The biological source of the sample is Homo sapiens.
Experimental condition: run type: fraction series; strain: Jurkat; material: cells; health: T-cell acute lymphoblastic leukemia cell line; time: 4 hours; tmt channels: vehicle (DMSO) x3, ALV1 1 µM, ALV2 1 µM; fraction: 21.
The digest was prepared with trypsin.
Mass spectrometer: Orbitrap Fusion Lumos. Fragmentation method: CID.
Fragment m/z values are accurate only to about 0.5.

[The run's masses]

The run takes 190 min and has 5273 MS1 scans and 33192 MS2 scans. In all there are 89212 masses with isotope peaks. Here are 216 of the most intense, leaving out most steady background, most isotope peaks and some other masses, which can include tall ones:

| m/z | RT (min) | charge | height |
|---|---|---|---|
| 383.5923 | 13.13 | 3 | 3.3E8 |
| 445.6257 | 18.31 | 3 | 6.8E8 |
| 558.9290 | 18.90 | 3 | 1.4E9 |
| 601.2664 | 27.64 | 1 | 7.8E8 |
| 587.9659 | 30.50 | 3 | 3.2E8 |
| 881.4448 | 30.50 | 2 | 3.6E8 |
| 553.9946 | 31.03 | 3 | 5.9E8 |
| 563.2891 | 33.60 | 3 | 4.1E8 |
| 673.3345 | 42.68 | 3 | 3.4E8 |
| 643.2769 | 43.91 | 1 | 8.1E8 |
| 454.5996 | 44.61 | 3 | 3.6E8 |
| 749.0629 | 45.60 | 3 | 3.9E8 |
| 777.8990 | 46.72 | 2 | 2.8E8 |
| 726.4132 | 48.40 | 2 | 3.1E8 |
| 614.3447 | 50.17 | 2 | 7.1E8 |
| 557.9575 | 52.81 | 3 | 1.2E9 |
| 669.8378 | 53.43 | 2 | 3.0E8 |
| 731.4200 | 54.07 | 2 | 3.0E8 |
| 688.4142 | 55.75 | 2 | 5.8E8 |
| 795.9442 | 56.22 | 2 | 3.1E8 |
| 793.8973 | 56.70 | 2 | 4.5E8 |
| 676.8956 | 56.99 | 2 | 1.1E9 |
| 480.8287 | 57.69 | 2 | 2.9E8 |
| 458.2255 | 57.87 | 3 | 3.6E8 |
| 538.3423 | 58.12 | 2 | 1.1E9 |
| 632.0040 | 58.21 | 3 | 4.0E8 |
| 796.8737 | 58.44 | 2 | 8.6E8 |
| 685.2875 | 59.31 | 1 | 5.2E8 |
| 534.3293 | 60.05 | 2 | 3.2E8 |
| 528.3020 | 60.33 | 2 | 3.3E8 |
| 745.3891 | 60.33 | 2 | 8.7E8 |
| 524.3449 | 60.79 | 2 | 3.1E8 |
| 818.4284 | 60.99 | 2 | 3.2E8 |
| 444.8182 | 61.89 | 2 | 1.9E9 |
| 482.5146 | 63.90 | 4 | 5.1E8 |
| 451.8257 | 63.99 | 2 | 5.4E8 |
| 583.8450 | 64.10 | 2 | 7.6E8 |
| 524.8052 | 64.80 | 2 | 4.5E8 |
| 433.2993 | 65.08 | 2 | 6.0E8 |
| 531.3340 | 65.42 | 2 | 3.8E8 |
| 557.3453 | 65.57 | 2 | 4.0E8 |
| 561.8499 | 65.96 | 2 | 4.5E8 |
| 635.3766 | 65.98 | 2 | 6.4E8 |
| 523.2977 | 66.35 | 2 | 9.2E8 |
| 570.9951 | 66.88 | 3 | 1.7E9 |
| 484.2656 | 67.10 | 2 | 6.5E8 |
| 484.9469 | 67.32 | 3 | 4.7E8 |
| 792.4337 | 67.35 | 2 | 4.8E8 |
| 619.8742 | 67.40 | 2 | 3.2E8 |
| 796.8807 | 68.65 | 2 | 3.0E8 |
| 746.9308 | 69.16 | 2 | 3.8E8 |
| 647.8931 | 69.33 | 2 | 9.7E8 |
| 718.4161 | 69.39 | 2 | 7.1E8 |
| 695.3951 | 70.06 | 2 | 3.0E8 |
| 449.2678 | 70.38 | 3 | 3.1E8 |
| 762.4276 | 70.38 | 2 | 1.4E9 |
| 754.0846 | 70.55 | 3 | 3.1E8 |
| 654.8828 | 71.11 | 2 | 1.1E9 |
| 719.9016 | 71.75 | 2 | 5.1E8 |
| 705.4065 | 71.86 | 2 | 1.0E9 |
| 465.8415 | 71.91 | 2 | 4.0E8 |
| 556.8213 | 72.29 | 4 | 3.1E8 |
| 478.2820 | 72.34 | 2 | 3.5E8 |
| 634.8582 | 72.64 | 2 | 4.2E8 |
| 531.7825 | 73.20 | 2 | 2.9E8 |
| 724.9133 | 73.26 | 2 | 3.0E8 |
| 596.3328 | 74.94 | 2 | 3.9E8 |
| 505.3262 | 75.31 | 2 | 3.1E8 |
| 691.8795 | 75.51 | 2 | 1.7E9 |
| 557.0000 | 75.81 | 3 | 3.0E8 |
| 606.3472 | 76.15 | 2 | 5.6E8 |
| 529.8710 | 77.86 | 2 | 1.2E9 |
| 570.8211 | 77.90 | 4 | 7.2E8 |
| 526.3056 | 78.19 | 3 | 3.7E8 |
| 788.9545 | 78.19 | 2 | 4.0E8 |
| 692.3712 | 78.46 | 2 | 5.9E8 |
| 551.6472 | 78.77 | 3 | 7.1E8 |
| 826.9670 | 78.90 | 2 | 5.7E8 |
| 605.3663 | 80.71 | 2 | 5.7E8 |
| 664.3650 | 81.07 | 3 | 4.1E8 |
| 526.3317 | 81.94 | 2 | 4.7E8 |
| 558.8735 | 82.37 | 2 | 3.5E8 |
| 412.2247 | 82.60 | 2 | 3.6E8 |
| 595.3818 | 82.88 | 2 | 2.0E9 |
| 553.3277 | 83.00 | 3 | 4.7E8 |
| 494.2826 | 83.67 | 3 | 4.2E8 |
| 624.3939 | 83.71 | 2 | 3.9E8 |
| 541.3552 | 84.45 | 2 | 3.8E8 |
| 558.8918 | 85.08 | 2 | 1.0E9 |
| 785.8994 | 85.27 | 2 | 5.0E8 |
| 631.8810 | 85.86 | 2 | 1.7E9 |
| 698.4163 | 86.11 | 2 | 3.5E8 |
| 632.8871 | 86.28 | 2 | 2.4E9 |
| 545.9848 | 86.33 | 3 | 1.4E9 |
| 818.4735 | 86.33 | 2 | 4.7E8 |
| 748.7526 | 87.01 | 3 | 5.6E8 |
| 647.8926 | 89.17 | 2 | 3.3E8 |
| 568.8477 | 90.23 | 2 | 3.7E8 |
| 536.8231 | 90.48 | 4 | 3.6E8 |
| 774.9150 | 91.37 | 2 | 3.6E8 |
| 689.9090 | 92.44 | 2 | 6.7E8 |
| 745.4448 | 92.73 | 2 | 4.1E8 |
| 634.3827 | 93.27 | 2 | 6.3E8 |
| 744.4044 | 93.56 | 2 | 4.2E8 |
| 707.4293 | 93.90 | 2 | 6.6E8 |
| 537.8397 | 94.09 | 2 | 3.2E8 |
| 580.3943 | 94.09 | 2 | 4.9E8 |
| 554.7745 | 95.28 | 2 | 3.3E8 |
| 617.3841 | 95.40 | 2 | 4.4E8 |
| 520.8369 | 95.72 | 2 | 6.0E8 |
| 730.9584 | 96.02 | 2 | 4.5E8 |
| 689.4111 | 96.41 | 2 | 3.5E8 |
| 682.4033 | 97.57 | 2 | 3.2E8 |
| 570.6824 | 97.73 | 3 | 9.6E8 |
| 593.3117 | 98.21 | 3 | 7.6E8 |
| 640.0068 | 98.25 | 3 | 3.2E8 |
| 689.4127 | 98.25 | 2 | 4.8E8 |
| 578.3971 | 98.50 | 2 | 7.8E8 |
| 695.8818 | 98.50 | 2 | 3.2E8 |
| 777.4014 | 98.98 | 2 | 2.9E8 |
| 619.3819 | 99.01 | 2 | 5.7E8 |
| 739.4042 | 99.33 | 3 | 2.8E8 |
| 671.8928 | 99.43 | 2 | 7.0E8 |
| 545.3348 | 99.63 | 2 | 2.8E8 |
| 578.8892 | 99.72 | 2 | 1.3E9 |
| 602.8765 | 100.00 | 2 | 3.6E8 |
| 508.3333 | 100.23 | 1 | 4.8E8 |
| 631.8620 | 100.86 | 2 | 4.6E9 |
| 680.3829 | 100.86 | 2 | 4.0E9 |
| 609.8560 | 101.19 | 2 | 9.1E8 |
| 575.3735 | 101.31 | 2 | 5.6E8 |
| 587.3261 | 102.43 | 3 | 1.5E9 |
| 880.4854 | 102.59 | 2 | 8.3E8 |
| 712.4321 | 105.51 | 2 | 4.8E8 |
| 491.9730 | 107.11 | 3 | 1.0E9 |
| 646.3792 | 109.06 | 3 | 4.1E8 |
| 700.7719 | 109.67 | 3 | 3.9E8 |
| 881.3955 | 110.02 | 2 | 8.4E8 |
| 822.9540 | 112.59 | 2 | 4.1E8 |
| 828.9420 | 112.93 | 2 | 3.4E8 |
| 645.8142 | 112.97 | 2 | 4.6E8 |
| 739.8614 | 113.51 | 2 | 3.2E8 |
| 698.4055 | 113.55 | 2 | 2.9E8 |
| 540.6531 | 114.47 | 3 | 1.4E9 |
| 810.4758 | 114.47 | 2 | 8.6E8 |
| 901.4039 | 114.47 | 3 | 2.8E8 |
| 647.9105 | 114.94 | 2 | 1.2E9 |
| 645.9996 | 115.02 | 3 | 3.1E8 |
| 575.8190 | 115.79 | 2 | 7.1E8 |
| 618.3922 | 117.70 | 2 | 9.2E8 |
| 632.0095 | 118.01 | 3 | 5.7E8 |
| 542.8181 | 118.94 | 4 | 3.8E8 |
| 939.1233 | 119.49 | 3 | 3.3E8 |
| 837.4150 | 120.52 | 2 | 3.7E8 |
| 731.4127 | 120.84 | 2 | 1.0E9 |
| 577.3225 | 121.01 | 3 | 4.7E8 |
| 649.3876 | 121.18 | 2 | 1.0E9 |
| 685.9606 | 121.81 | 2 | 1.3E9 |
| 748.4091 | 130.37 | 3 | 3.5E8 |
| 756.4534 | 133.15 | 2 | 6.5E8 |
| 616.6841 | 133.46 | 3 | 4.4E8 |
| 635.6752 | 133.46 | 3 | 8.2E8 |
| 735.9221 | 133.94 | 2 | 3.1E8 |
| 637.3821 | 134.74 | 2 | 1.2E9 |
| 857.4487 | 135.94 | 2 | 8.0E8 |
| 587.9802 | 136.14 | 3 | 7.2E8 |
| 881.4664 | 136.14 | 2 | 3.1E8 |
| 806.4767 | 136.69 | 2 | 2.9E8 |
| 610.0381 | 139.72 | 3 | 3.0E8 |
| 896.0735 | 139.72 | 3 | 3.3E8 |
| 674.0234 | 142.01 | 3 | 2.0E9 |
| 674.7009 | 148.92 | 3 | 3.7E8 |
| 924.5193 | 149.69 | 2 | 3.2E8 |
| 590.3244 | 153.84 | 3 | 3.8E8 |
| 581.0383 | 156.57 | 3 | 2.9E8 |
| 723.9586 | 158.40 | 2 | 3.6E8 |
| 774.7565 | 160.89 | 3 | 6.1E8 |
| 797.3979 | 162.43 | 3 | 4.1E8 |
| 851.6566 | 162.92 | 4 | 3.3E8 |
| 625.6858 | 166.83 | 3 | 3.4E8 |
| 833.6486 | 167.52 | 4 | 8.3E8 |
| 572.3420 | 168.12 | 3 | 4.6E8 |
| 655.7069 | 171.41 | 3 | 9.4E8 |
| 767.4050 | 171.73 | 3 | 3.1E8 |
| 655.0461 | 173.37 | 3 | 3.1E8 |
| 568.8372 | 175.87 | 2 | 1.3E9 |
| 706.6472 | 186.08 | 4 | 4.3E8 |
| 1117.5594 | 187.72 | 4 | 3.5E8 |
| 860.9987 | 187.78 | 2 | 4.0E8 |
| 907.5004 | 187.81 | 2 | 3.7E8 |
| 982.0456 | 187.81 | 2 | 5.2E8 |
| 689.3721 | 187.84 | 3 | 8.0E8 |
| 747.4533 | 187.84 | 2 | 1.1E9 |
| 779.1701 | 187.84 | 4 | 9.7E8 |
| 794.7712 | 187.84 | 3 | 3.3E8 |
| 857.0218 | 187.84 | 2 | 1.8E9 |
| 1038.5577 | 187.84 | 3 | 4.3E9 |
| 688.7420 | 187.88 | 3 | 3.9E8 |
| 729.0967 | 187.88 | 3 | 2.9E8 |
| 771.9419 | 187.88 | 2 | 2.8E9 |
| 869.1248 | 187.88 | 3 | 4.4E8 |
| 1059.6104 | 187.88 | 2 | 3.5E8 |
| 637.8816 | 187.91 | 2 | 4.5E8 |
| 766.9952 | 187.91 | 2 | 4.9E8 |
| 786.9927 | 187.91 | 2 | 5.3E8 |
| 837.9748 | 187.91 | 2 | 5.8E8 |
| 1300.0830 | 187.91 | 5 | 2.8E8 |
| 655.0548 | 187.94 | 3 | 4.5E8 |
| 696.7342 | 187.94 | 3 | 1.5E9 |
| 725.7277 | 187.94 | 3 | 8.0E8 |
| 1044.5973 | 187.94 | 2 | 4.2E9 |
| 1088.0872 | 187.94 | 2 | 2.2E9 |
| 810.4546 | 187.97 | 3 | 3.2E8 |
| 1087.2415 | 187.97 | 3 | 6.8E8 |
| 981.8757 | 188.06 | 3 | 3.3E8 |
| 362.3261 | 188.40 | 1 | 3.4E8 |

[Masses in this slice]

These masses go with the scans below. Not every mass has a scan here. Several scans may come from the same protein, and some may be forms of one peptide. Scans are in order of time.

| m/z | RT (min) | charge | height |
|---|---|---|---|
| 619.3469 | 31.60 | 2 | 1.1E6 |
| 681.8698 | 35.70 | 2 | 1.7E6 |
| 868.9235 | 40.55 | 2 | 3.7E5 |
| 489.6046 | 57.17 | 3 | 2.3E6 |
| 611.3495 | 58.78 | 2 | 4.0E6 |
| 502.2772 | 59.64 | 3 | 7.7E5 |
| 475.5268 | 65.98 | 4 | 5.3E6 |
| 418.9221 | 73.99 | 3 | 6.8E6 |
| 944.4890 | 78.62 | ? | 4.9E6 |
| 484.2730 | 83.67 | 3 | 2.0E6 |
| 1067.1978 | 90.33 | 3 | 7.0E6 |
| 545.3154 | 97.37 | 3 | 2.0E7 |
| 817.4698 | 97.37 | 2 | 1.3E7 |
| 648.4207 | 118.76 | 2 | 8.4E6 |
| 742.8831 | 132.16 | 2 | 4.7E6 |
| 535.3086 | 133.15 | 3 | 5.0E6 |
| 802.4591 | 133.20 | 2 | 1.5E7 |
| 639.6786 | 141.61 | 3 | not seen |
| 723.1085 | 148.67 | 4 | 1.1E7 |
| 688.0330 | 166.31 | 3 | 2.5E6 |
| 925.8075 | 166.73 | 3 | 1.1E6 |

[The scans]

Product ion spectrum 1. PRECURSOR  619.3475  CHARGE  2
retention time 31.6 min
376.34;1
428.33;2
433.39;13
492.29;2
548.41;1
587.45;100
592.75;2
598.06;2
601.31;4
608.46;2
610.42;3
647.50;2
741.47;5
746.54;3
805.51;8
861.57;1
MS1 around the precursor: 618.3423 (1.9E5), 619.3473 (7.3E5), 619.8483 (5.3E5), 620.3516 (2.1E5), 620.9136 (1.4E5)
Peptide matches:
1) (+229.16)-M(+15.99)DVVDGK(+229.16) (99%)
Assignments: 376.34 is y1; 433.39 is y2; 548.41 is y3; 746.54 is y5; 492.29 is b2; 805.51 is b5; 610.42 is precursor-H2O++

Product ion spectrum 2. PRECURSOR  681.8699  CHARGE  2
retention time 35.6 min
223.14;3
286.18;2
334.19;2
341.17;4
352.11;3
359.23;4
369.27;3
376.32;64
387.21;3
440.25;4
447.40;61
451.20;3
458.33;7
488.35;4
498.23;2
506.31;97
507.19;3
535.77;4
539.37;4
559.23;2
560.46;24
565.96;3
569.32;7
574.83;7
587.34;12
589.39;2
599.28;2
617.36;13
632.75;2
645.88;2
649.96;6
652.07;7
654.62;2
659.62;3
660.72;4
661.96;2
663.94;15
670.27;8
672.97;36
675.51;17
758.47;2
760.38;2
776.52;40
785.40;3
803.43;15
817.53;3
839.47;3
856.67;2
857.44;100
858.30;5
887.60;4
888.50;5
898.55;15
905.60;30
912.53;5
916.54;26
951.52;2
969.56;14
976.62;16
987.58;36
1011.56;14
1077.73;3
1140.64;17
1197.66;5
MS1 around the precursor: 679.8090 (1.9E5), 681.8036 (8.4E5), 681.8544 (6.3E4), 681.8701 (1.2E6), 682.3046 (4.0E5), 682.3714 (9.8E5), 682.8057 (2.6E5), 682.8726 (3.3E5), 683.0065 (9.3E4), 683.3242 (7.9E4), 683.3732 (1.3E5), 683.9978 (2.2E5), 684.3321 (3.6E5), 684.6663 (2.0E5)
Peptide matches:
1) VDATAETDLAK(+229.16) (99%)
Assignments: 376.32 is y1; 447.40 is y2; 560.46 is y3; 675.51 is y4; 776.52 is y5; 905.60 is y6; 976.62 is y7; 1077.73 is y8; 539.37 is y8++; 286.18 is b3; 387.21 is b4; 458.33 is b5; 587.34 is b6; 803.43 is b8; 916.54 is b9; 987.58 is b10; 758.47 is y5-H2O; 887.60 is y6-H2O; 369.27 is b4-H2O; 440.25 is b5-H2O; 569.32 is b6-H2O; 670.27 is b7-H2O; 785.40 is b8-H2O; 898.55 is b9-H2O; 969.56 is b10-H2O; 672.97 is precursor-H2O++

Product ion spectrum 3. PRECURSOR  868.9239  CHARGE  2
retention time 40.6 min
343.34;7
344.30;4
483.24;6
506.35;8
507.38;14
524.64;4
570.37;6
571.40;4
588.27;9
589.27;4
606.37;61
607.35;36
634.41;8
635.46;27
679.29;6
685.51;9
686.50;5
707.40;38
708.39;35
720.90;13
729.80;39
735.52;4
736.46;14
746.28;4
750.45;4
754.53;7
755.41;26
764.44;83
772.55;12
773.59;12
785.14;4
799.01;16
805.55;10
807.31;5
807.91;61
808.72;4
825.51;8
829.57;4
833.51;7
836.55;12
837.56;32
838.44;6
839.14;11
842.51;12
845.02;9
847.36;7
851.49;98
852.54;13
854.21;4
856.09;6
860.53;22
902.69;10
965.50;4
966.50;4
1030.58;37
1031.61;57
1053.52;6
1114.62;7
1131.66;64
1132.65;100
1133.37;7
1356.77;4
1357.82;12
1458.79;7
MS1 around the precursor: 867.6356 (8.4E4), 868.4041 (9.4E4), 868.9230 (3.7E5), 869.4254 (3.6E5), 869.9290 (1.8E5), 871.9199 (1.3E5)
Peptide matches:
1) (+229.16)-VGVEASEETPQTSSS (90%)
Assignments: 606.37 is y6; 707.40 is y7; 836.55 is y8; 965.50 is y9; 685.51 is b5; 772.55 is b6; 1030.58 is b8; 1131.66 is b9; 1356.77 is b11; 588.27 is y6-H2O; 754.53 is b6-H2O; 1114.62 is b9-NH3; 686.50 is b5 isotope

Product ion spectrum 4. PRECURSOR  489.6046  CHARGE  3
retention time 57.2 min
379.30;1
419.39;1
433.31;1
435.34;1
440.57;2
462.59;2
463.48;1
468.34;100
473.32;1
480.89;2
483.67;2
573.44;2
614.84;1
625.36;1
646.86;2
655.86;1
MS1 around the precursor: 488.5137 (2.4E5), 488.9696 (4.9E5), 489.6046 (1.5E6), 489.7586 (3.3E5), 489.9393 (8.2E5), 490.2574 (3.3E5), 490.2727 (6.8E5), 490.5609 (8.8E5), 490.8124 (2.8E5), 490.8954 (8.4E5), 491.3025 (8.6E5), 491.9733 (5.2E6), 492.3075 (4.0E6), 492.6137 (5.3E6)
Peptide matches:
1) (+229.16)-RLEEFQLM(+15.99)R (90%)
Assignments: 646.86 is b8++

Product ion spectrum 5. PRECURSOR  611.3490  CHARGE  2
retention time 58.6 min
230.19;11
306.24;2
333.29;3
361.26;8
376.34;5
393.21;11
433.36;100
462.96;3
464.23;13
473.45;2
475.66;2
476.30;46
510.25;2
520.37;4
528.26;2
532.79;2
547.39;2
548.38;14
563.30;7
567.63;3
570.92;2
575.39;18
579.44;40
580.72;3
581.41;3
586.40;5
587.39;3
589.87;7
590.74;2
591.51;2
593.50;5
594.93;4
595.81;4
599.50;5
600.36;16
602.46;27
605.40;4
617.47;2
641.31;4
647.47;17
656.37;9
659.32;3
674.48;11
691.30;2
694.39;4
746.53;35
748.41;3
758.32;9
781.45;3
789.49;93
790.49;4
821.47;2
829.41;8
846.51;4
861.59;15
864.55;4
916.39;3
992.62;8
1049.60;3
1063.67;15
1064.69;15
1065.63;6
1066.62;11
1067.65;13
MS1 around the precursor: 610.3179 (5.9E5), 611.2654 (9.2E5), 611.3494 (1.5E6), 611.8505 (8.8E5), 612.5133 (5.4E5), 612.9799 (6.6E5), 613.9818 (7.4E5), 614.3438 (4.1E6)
Relative to scan 1, this peptide measures about 16.00 Da lighter. Shared peaks include that scan's y1, y2, y3 and y5. Shifted by that mass: that scan's b2 to 476.30, b5 to 789.49.
Peptide matches:
1) (+229.16)-MDVVDGK(+229.16) (99%)
Assignments: 376.34 is y1; 433.36 is y2; 548.38 is y3; 647.47 is y4; 746.53 is y5; 861.59 is y6; 361.26 is b1; 476.30 is b2; 575.39 is b3; 674.48 is b4; 789.49 is b5; 846.51 is b6; 656.37 is b4-H2O; 333.29 is a1; 547.39 is a3; 602.46 is precursor-H2O++; 790.49 is b5 isotope

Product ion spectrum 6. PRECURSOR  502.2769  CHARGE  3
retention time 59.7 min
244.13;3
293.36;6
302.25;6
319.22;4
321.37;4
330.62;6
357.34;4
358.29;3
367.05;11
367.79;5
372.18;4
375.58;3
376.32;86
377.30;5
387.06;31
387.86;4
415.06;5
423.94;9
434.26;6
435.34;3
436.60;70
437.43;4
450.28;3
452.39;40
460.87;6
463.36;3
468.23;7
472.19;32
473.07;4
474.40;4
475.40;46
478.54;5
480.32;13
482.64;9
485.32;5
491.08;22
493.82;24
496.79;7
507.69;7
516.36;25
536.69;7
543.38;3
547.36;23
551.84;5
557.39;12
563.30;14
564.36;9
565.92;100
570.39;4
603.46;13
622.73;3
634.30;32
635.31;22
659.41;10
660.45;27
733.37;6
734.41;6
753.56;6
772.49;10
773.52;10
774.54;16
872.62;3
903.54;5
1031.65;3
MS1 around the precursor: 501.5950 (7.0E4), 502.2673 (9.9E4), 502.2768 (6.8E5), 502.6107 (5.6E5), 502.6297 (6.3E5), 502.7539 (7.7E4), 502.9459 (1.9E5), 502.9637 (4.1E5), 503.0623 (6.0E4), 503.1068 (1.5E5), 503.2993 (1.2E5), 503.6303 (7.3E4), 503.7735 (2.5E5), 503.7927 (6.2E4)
Peptide matches:
1) (+229.16)-TVTQLVAEDGSR (90%)
Assignments: 319.22 is y3; 434.26 is y4; 563.30 is y5; 634.30 is y6; 733.37 is y7; 367.05 is y7++; 423.94 is y8++; 659.41 is b4; 772.49 is b5; 436.60 is b6++; 472.19 is b7++; 244.13 is y2-H2O

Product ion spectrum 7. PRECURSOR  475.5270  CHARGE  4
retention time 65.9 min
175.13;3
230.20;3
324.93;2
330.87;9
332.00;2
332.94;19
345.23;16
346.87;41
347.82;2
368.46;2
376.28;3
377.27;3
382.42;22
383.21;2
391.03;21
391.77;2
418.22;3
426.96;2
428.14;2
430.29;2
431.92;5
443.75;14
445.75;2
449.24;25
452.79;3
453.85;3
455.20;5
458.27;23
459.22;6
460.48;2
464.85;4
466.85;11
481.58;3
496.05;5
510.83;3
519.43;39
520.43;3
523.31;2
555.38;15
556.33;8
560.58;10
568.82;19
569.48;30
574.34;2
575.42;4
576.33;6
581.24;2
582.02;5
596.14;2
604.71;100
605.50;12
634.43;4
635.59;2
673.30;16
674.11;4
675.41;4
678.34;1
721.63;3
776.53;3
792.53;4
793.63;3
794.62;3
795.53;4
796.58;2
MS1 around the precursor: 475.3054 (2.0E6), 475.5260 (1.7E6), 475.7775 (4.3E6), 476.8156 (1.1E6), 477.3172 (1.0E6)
Peptide matches:
1) (+229.16)-DLPHAVQETFK(+229.16)R (99%)
Assignments: 175.13 is y1; 391.03 is y4++; 519.43 is y6++; 568.82 is y7++; 604.71 is y8++; 673.30 is y9++; 449.24 is y9+++; 721.63 is y10++; 345.23 is b1; 458.27 is b2; 555.38 is b3; 382.42 is b5++; 431.92 is b6++; 430.29 is a2; 346.87 is b4++ or y6+++; 459.22 is b2 isotope

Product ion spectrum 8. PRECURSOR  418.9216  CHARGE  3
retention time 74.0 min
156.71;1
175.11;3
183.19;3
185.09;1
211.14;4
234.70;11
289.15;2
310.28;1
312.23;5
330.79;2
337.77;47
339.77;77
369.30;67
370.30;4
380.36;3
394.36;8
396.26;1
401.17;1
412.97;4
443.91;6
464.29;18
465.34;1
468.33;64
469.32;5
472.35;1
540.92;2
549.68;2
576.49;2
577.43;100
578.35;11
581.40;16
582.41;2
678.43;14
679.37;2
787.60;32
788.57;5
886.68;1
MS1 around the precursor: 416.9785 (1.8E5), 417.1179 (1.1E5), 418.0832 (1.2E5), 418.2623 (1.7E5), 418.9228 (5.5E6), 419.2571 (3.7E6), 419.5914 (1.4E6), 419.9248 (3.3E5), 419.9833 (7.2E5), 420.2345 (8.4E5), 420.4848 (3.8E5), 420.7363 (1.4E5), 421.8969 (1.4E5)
Peptide matches:
1) (+229.16)-YALPLVGHR (99%)
Assignments: 175.11 is y1; 312.23 is y2; 369.30 is y3; 468.33 is y4; 234.70 is y4++; 581.40 is y5; 678.43 is y6; 339.77 is y6++; 464.29 is b2; 577.43 is b3; 337.77 is b4++; 787.60 is b5; 394.36 is b5++; 886.68 is b6; 443.91 is b6++; 540.92 is b8++; 412.97 is precursor-H2O+++; 370.30 is y3 isotope; 465.34 is b2 isotope; 469.32 is y4 isotope; 578.35 is b3 isotope; 582.41 is y5 isotope; 679.37 is y6 isotope; 788.57 is b5 isotope

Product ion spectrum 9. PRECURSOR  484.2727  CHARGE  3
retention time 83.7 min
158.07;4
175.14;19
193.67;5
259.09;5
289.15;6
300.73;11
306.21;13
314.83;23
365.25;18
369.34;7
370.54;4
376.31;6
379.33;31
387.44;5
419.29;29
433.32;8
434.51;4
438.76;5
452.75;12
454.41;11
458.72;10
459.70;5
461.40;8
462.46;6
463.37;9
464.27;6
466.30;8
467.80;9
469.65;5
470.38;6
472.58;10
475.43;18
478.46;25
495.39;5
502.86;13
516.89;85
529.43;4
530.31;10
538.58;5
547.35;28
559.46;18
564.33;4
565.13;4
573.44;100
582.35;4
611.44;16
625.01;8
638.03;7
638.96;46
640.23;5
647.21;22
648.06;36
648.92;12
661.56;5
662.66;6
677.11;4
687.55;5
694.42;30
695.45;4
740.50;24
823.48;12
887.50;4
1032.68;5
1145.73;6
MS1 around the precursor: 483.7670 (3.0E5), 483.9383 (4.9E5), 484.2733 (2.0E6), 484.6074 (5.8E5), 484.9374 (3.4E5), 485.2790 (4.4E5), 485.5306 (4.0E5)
Peptide matches:
1) (+229.16)-RLEEFQLMR (99%)
Assignments: 175.14 is y1; 306.21 is y2; 419.29 is y3; 547.35 is y4; 694.42 is y5; 823.48 is y6; 193.67 is b1++; 314.83 is b3++; 379.33 is b4++; 452.75 is b5++; 1032.68 is b6; 516.89 is b6++; 1145.73 is b7; 573.44 is b7++; 638.96 is b8++; 289.15 is y2-NH3; 530.31 is y4-NH3; 467.80 is y7-H2O++; 611.44 is b3-NH3; 740.50 is b4-NH3; 887.50 is b5-NH3; 564.33 is b7-H2O++; 478.46 is precursor-H2O+++; 695.45 is y5 isotope

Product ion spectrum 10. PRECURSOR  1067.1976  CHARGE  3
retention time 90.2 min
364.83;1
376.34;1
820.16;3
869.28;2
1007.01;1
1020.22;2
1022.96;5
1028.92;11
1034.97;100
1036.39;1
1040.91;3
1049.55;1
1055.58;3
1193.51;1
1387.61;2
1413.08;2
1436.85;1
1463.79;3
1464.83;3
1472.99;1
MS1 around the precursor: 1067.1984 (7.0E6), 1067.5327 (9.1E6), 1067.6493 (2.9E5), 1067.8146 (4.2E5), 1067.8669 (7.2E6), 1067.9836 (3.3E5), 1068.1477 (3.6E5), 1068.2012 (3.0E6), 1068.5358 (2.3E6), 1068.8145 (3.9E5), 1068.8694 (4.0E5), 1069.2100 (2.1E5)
Peptide matches:
1) (+229.16)-VTGTEGSSSTLVDYTSTSSTGGS(+79.97)PVRK(+229.16) (30%)
2) (+229.16)-VTGTEGSSSTLVDYTSTSS(+79.97)TGGSPVRK(+229.16) (5%)
3) (+229.16)-VTGTEGSSSTLVDYTSTS(+79.97)STGGSPVRK(+229.16) (5%)
4) (+229.16)-VTGTEGSSSTLVDYTS(+79.97)TSSTGGSPVRK(+229.16) (5%)
Positional isomers that this scan does not fully resolve.
Assignments for the first candidate: 376.34 is y1; 869.28 is y14++; 1463.79 is b13; 820.16 is y14-H3PO4++; 1387.61 is y26-H3PO4++; 1034.97 is precursor-H3PO4+++; 1464.83 is b13 isotope

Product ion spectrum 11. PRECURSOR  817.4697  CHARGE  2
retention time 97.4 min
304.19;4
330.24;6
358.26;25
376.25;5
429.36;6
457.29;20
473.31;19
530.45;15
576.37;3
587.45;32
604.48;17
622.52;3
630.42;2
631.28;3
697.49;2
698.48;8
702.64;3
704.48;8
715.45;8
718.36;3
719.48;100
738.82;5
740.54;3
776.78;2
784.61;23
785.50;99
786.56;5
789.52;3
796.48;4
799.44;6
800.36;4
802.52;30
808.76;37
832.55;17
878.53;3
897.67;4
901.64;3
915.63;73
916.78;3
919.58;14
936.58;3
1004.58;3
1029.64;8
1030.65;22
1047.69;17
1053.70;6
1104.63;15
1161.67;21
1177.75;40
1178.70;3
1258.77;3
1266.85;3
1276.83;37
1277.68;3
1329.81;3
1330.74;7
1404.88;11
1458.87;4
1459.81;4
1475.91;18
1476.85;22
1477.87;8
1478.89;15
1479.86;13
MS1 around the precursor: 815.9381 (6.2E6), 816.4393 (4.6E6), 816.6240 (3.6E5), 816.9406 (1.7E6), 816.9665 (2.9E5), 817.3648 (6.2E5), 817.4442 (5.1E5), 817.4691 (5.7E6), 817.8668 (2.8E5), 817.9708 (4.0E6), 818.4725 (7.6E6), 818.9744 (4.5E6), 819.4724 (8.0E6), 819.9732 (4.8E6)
Peptide matches:
1) (+229.16)-QVFDLSQGGPK(+229.16) (99%)
Assignments: 376.25 is y1; 473.31 is y2; 530.45 is y3; 587.45 is y4; 715.45 is y5; 802.52 is y6; 915.63 is y7; 1030.65 is y8; 1177.75 is y9; 1276.83 is y10; 358.26 is b1; 457.29 is b2; 604.48 is b3; 719.48 is b4; 832.55 is b5; 919.58 is b6; 1047.69 is b7; 1104.63 is b8; 1161.67 is b9; 697.49 is y5-H2O; 698.48 is y5-NH3; 784.61 is y6-H2O; 785.50 is y6-NH3; 897.67 is y7-H2O; 901.64 is b6-H2O; 1029.64 is b7-H2O; 330.24 is a1; 429.36 is a2; 576.37 is a3; 808.76 is precursor-H2O++; 786.56 is y6-NH3 isotope; 916.78 is y7 isotope; 1178.70 is y9 isotope; 1277.68 is y10 isotope

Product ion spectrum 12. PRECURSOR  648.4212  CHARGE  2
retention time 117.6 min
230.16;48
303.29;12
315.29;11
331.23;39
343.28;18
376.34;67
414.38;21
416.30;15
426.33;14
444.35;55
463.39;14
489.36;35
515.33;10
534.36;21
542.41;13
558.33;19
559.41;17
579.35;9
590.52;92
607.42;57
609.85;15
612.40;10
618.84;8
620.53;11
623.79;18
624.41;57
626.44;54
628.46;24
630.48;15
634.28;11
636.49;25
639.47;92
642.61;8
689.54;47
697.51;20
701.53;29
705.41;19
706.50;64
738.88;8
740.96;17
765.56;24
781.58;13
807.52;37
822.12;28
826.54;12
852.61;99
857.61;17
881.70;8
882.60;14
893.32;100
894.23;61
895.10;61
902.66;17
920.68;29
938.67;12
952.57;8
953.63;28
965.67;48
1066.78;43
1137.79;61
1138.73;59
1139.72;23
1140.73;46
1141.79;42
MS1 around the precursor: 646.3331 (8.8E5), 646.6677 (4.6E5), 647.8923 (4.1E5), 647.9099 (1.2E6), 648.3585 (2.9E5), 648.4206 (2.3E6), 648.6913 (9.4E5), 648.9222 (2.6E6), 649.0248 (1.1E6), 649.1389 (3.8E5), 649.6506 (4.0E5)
Peptide matches:
1) (+229.16)-TIYVTLK(+229.16) (99%)
Assignments: 376.34 is y1; 489.36 is y2; 590.52 is y3; 689.54 is y4; 852.61 is y5; 965.67 is y6; 331.23 is b1; 444.35 is b2; 607.42 is b3; 706.50 is b4; 807.52 is b5; 920.68 is b6; 426.33 is b2-H2O; 902.66 is b6-H2O; 303.29 is a1; 416.30 is a2; 579.35 is a3; 639.47 is precursor-H2O++

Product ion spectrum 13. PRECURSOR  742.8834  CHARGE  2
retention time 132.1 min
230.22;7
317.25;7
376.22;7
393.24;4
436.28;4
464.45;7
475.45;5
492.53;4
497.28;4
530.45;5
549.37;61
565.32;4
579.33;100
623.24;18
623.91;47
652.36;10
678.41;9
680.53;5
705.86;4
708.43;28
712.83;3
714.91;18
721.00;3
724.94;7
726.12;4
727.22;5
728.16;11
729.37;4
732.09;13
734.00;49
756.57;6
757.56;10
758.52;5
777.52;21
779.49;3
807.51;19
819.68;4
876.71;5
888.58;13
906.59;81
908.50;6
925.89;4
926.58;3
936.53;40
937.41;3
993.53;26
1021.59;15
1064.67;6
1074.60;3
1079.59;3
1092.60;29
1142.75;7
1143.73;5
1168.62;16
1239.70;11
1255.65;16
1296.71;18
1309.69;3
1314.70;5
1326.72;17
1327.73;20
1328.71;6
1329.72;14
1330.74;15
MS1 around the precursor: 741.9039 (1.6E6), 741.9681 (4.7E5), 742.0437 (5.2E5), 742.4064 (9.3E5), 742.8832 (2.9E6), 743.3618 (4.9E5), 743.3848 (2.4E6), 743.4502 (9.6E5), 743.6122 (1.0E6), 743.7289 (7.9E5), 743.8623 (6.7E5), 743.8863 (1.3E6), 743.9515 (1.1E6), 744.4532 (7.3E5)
Peptide matches:
1) (+229.16)-SFDEVEGVFGR(+14.02) (90%)
Assignments: 393.24 is y3; 549.37 is y5; 678.41 is y6; 777.52 is y7; 906.59 is y8; 1021.59 is y9; 1168.62 is y10; 317.25 is b1; 464.45 is b2; 579.33 is b3; 708.43 is b4; 807.51 is b5; 936.53 is b6; 993.53 is b7; 1092.60 is b8; 1239.70 is b9; 1296.71 is b10; 376.22 is y3-NH3; 888.58 is y8-H2O; 1074.60 is b8-H2O; 436.28 is a2; 680.53 is a4; 779.49 is a5; 908.50 is a6; 1064.67 is a8; 734.00 is precursor-H2O++; 937.41 is b6 isotope

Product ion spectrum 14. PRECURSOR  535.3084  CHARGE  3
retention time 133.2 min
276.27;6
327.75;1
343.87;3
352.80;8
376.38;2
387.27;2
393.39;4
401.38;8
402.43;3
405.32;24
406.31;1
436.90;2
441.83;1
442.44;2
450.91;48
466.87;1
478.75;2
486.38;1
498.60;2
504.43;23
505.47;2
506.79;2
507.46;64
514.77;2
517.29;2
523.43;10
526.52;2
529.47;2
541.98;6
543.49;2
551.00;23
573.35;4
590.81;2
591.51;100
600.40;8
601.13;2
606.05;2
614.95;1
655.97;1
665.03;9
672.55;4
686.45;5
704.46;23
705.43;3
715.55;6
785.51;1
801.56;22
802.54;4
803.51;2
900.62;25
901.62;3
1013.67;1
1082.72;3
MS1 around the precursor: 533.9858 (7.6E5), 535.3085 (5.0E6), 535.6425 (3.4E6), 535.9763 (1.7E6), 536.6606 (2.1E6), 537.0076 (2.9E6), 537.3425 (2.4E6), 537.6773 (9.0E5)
Peptide matches:
1) (+229.16)-LVTEEVLSVETR (99%)
Assignments: 276.27 is y2; 405.32 is y3; 504.43 is y4; 704.46 is y6; 352.80 is y6++; 442.44 is b2; 543.49 is b3; 672.55 is b4; 801.56 is b5; 401.38 is b5++; 900.62 is b6; 450.91 is b6++; 1013.67 is b7; 507.46 is b7++; 551.00 is b8++; 600.40 is b9++; 665.03 is b10++; 715.55 is b11++; 387.27 is y3-H2O; 686.45 is y6-H2O; 343.87 is y6-H2O++; 393.39 is y7-H2O++; 1082.72 is b8-H2O; 541.98 is b8-H2O++; 591.51 is y5 or b9-H2O++; 406.31 is y3 isotope; 505.47 is y4 isotope; 705.43 is y6 isotope; 802.54 is b5 isotope; 901.62 is b6 isotope

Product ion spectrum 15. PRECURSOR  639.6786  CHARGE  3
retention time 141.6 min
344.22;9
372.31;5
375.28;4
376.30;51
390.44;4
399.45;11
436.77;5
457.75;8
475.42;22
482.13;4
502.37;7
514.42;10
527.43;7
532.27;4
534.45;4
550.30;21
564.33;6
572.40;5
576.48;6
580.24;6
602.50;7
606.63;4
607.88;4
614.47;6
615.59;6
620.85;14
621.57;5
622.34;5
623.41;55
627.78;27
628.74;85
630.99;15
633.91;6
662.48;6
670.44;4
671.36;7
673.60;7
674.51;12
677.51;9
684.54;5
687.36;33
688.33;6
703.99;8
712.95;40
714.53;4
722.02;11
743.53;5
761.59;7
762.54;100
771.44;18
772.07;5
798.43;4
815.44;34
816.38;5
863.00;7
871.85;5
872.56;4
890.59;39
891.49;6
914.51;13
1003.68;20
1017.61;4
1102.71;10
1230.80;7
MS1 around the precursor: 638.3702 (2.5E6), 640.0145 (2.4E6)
Peptide matches:
1) (+229.16)-ALLFSELVQHC(+57.02)QSR (99%)
Assignments: 550.30 is y4; 687.36 is y5; 344.22 is y5++; 815.44 is y6; 914.51 is y7; 457.75 is y7++; 514.42 is y8++; 527.43 is b3; 674.51 is b4; 761.59 is b5; 890.59 is b6; 1003.68 is b7; 1102.71 is b8; 1230.80 is b9; 684.54 is b10++; 532.27 is y4-H2O; 798.43 is y6-NH3; 688.33 is y5 isotope; 816.38 is y6 isotope; 891.49 is b6 isotope

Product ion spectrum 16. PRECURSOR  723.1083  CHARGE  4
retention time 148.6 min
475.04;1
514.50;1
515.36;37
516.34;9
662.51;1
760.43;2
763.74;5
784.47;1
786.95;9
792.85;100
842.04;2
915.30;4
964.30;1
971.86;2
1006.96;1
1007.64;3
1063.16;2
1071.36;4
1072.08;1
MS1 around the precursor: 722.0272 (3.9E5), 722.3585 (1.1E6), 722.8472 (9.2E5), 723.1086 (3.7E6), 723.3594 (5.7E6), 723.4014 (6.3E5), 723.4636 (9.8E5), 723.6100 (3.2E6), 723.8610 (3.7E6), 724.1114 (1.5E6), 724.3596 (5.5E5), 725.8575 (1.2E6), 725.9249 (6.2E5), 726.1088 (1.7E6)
Peptide matches:
1) (+229.16)-GLDPHQALFGTSGEHFNLFSGGSER (90%)
Assignments: 915.30 is y17++; 1071.36 is y20++; 792.85 is y22+++; 515.36 is b3; 516.34 is b3 isotope

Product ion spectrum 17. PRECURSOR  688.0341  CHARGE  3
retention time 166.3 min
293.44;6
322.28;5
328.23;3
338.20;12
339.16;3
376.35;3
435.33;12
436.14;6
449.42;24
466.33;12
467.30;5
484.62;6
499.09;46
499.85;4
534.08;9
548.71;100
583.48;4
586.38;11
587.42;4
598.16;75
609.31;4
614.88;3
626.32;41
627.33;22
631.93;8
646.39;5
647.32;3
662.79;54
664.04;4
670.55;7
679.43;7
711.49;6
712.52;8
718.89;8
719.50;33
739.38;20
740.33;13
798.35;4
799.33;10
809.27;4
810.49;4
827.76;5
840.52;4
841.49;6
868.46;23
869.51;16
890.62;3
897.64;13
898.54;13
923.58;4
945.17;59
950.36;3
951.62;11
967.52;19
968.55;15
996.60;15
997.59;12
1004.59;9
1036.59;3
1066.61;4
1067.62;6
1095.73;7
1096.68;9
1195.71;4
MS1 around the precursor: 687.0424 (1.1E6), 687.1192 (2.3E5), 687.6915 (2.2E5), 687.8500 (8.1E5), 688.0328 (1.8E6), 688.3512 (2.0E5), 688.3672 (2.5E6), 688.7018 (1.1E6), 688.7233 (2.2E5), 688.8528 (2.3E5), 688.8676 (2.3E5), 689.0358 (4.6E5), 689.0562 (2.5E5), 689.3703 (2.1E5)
Peptide matches:
1) (+229.16)-EVQPDVVVVELC(+57.02)QYR (99%)
Assignments: 338.20 is y2; 466.33 is y3; 626.32 is y4; 739.38 is y5; 868.46 is y6; 967.52 is y7; 1066.61 is y8; 534.08 is y8++; 583.48 is y9++; 586.38 is b3; 798.35 is b5; 897.64 is b6; 449.42 is b6++; 996.60 is b7; 499.09 is b7++; 1095.73 is b8; 548.71 is b8++; 598.16 is b9++; 662.79 is b10++; 718.89 is b11++; 799.33 is b12++; 609.31 is y4-NH3; 467.30 is y3 isotope; 587.42 is b3 isotope; 627.33 is y4 isotope; 740.33 is y5 isotope; 869.51 is y6 isotope; 997.59 is b7 isotope

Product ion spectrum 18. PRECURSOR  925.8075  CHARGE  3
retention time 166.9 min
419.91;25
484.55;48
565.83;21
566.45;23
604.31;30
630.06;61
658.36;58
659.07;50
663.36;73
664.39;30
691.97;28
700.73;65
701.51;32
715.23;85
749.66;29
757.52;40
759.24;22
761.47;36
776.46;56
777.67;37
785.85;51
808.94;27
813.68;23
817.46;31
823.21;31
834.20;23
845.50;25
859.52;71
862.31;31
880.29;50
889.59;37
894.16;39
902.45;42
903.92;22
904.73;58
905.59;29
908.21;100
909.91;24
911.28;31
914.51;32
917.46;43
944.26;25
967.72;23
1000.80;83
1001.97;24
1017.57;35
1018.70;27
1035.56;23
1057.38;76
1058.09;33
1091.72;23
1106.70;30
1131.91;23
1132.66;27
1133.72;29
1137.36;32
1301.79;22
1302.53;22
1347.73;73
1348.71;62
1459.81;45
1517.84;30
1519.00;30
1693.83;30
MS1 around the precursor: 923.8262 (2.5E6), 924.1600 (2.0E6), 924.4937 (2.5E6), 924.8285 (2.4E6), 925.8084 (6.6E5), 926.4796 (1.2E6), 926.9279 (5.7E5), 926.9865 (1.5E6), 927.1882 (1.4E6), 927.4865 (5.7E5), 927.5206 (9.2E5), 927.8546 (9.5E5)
Peptide matches:
1) (+229.16)-FNLPHEYQGISQDQLIC(+57.02)SLQR (99%)
Assignments: 663.36 is y5; 776.46 is y6; 889.59 is y7; 1017.57 is y8; 1132.66 is y9; 1347.73 is y11; 1517.84 is y13; 604.31 is b3; 419.91 is b5++; 967.72 is b6; 484.55 is b6++; 565.83 is b7++; 630.06 is b8++; 658.36 is b9++; 715.23 is b10++; 880.29 is b13++; 944.26 is b14++; 1000.80 is b15++; 1057.38 is b16++; 1137.36 is b17++; 749.66 is b11-H2O++; 813.68 is b12-H2O++; 759.24 is y13++ or y6-NH3; 664.39 is y5 isotope; 1018.70 is y8 isotope; 1348.71 is y11 isotope; 1519.00 is y13 isotope

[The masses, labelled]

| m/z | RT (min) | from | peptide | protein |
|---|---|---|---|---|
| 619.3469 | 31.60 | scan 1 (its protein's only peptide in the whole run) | (+229.16)-M(+15.99)DVVDGK(+229.16) | PANX1 (rests on one peptide) |
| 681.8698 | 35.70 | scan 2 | VDATAETDLAK(+229.16) | PDIA4 |
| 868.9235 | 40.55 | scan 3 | (+229.16)-VGVEASEETPQTSSS | GIGYF2 |
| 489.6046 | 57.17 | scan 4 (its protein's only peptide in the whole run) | (+229.16)-RLEEFQLM(+15.99)R | RBM41 (rests on one peptide) |
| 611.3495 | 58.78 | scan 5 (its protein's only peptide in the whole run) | (+229.16)-MDVVDGK(+229.16) | PANX1 (rests on one peptide) |
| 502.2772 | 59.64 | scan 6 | (+229.16)-TVTQLVAEDGSR | TRABD |
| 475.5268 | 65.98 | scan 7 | (+229.16)-DLPHAVQETFK(+229.16)R | RB1 |
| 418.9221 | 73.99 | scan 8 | (+229.16)-YALPLVGHR | PDIA4 |
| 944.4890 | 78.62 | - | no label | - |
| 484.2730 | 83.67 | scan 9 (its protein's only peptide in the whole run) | (+229.16)-RLEEFQLMR | RBM41 (rests on one peptide) |
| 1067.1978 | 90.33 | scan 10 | (+229.16)-VTGTEGSSSTLVDYTSTSSTGGS(+79.97)PVRK(+229.16) (only a guess) | RBBP6, if the peptide is right |
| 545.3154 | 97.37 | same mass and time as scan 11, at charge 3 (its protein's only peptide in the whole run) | (+229.16)-QVFDLSQGGPK(+229.16) | DGKZ (rests on one peptide) |
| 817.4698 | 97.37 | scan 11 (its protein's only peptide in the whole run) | (+229.16)-QVFDLSQGGPK(+229.16) | DGKZ (rests on one peptide) |
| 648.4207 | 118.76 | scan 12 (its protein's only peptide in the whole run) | (+229.16)-TIYVTLK(+229.16) | FAM111A (rests on one peptide) |
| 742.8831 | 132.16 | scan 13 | (+229.16)-SFDEVEGVFGR(+14.02) | GIGYF2 |
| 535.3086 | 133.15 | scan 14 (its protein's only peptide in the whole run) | (+229.16)-LVTEEVLSVETR | ZNF131 (rests on one peptide) |
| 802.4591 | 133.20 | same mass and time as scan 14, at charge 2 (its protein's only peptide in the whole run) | (+229.16)-LVTEEVLSVETR | ZNF131 (rests on one peptide) |
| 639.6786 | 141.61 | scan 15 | (+229.16)-ALLFSELVQHC(+57.02)QSR | TRAPPC5 |
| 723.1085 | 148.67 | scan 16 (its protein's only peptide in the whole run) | (+229.16)-GLDPHQALFGTSGEHFNLFSGGSER | GPATCH1 (rests on one peptide) |
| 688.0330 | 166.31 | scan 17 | (+229.16)-EVQPDVVVVELC(+57.02)QYR | TRABD |
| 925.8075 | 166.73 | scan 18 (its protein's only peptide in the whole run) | (+229.16)-FNLPHEYQGISQDQLIC(+57.02)SLQR | HYLS1 (rests on one peptide) |

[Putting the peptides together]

- Scans 2 and 8: 2 peptides of Protein disulfide-isomerase A4 (PDIA4, P13667). These scans cover residues 235-245 and 392-400 of its 645 residues.
- Scans 3 and 13: 2 peptides of GRB10-interacting GYF protein 2 (GIGYF2, Q6Y7W6). These scans cover residues 139-149 and 362-376 of its 1299 residues.
- Scans 6 and 17: 2 peptides of TraB domain-containing protein (TRABD, Q9H4I3). These scans cover residues 63-74 and 97-111 of its 376 residues.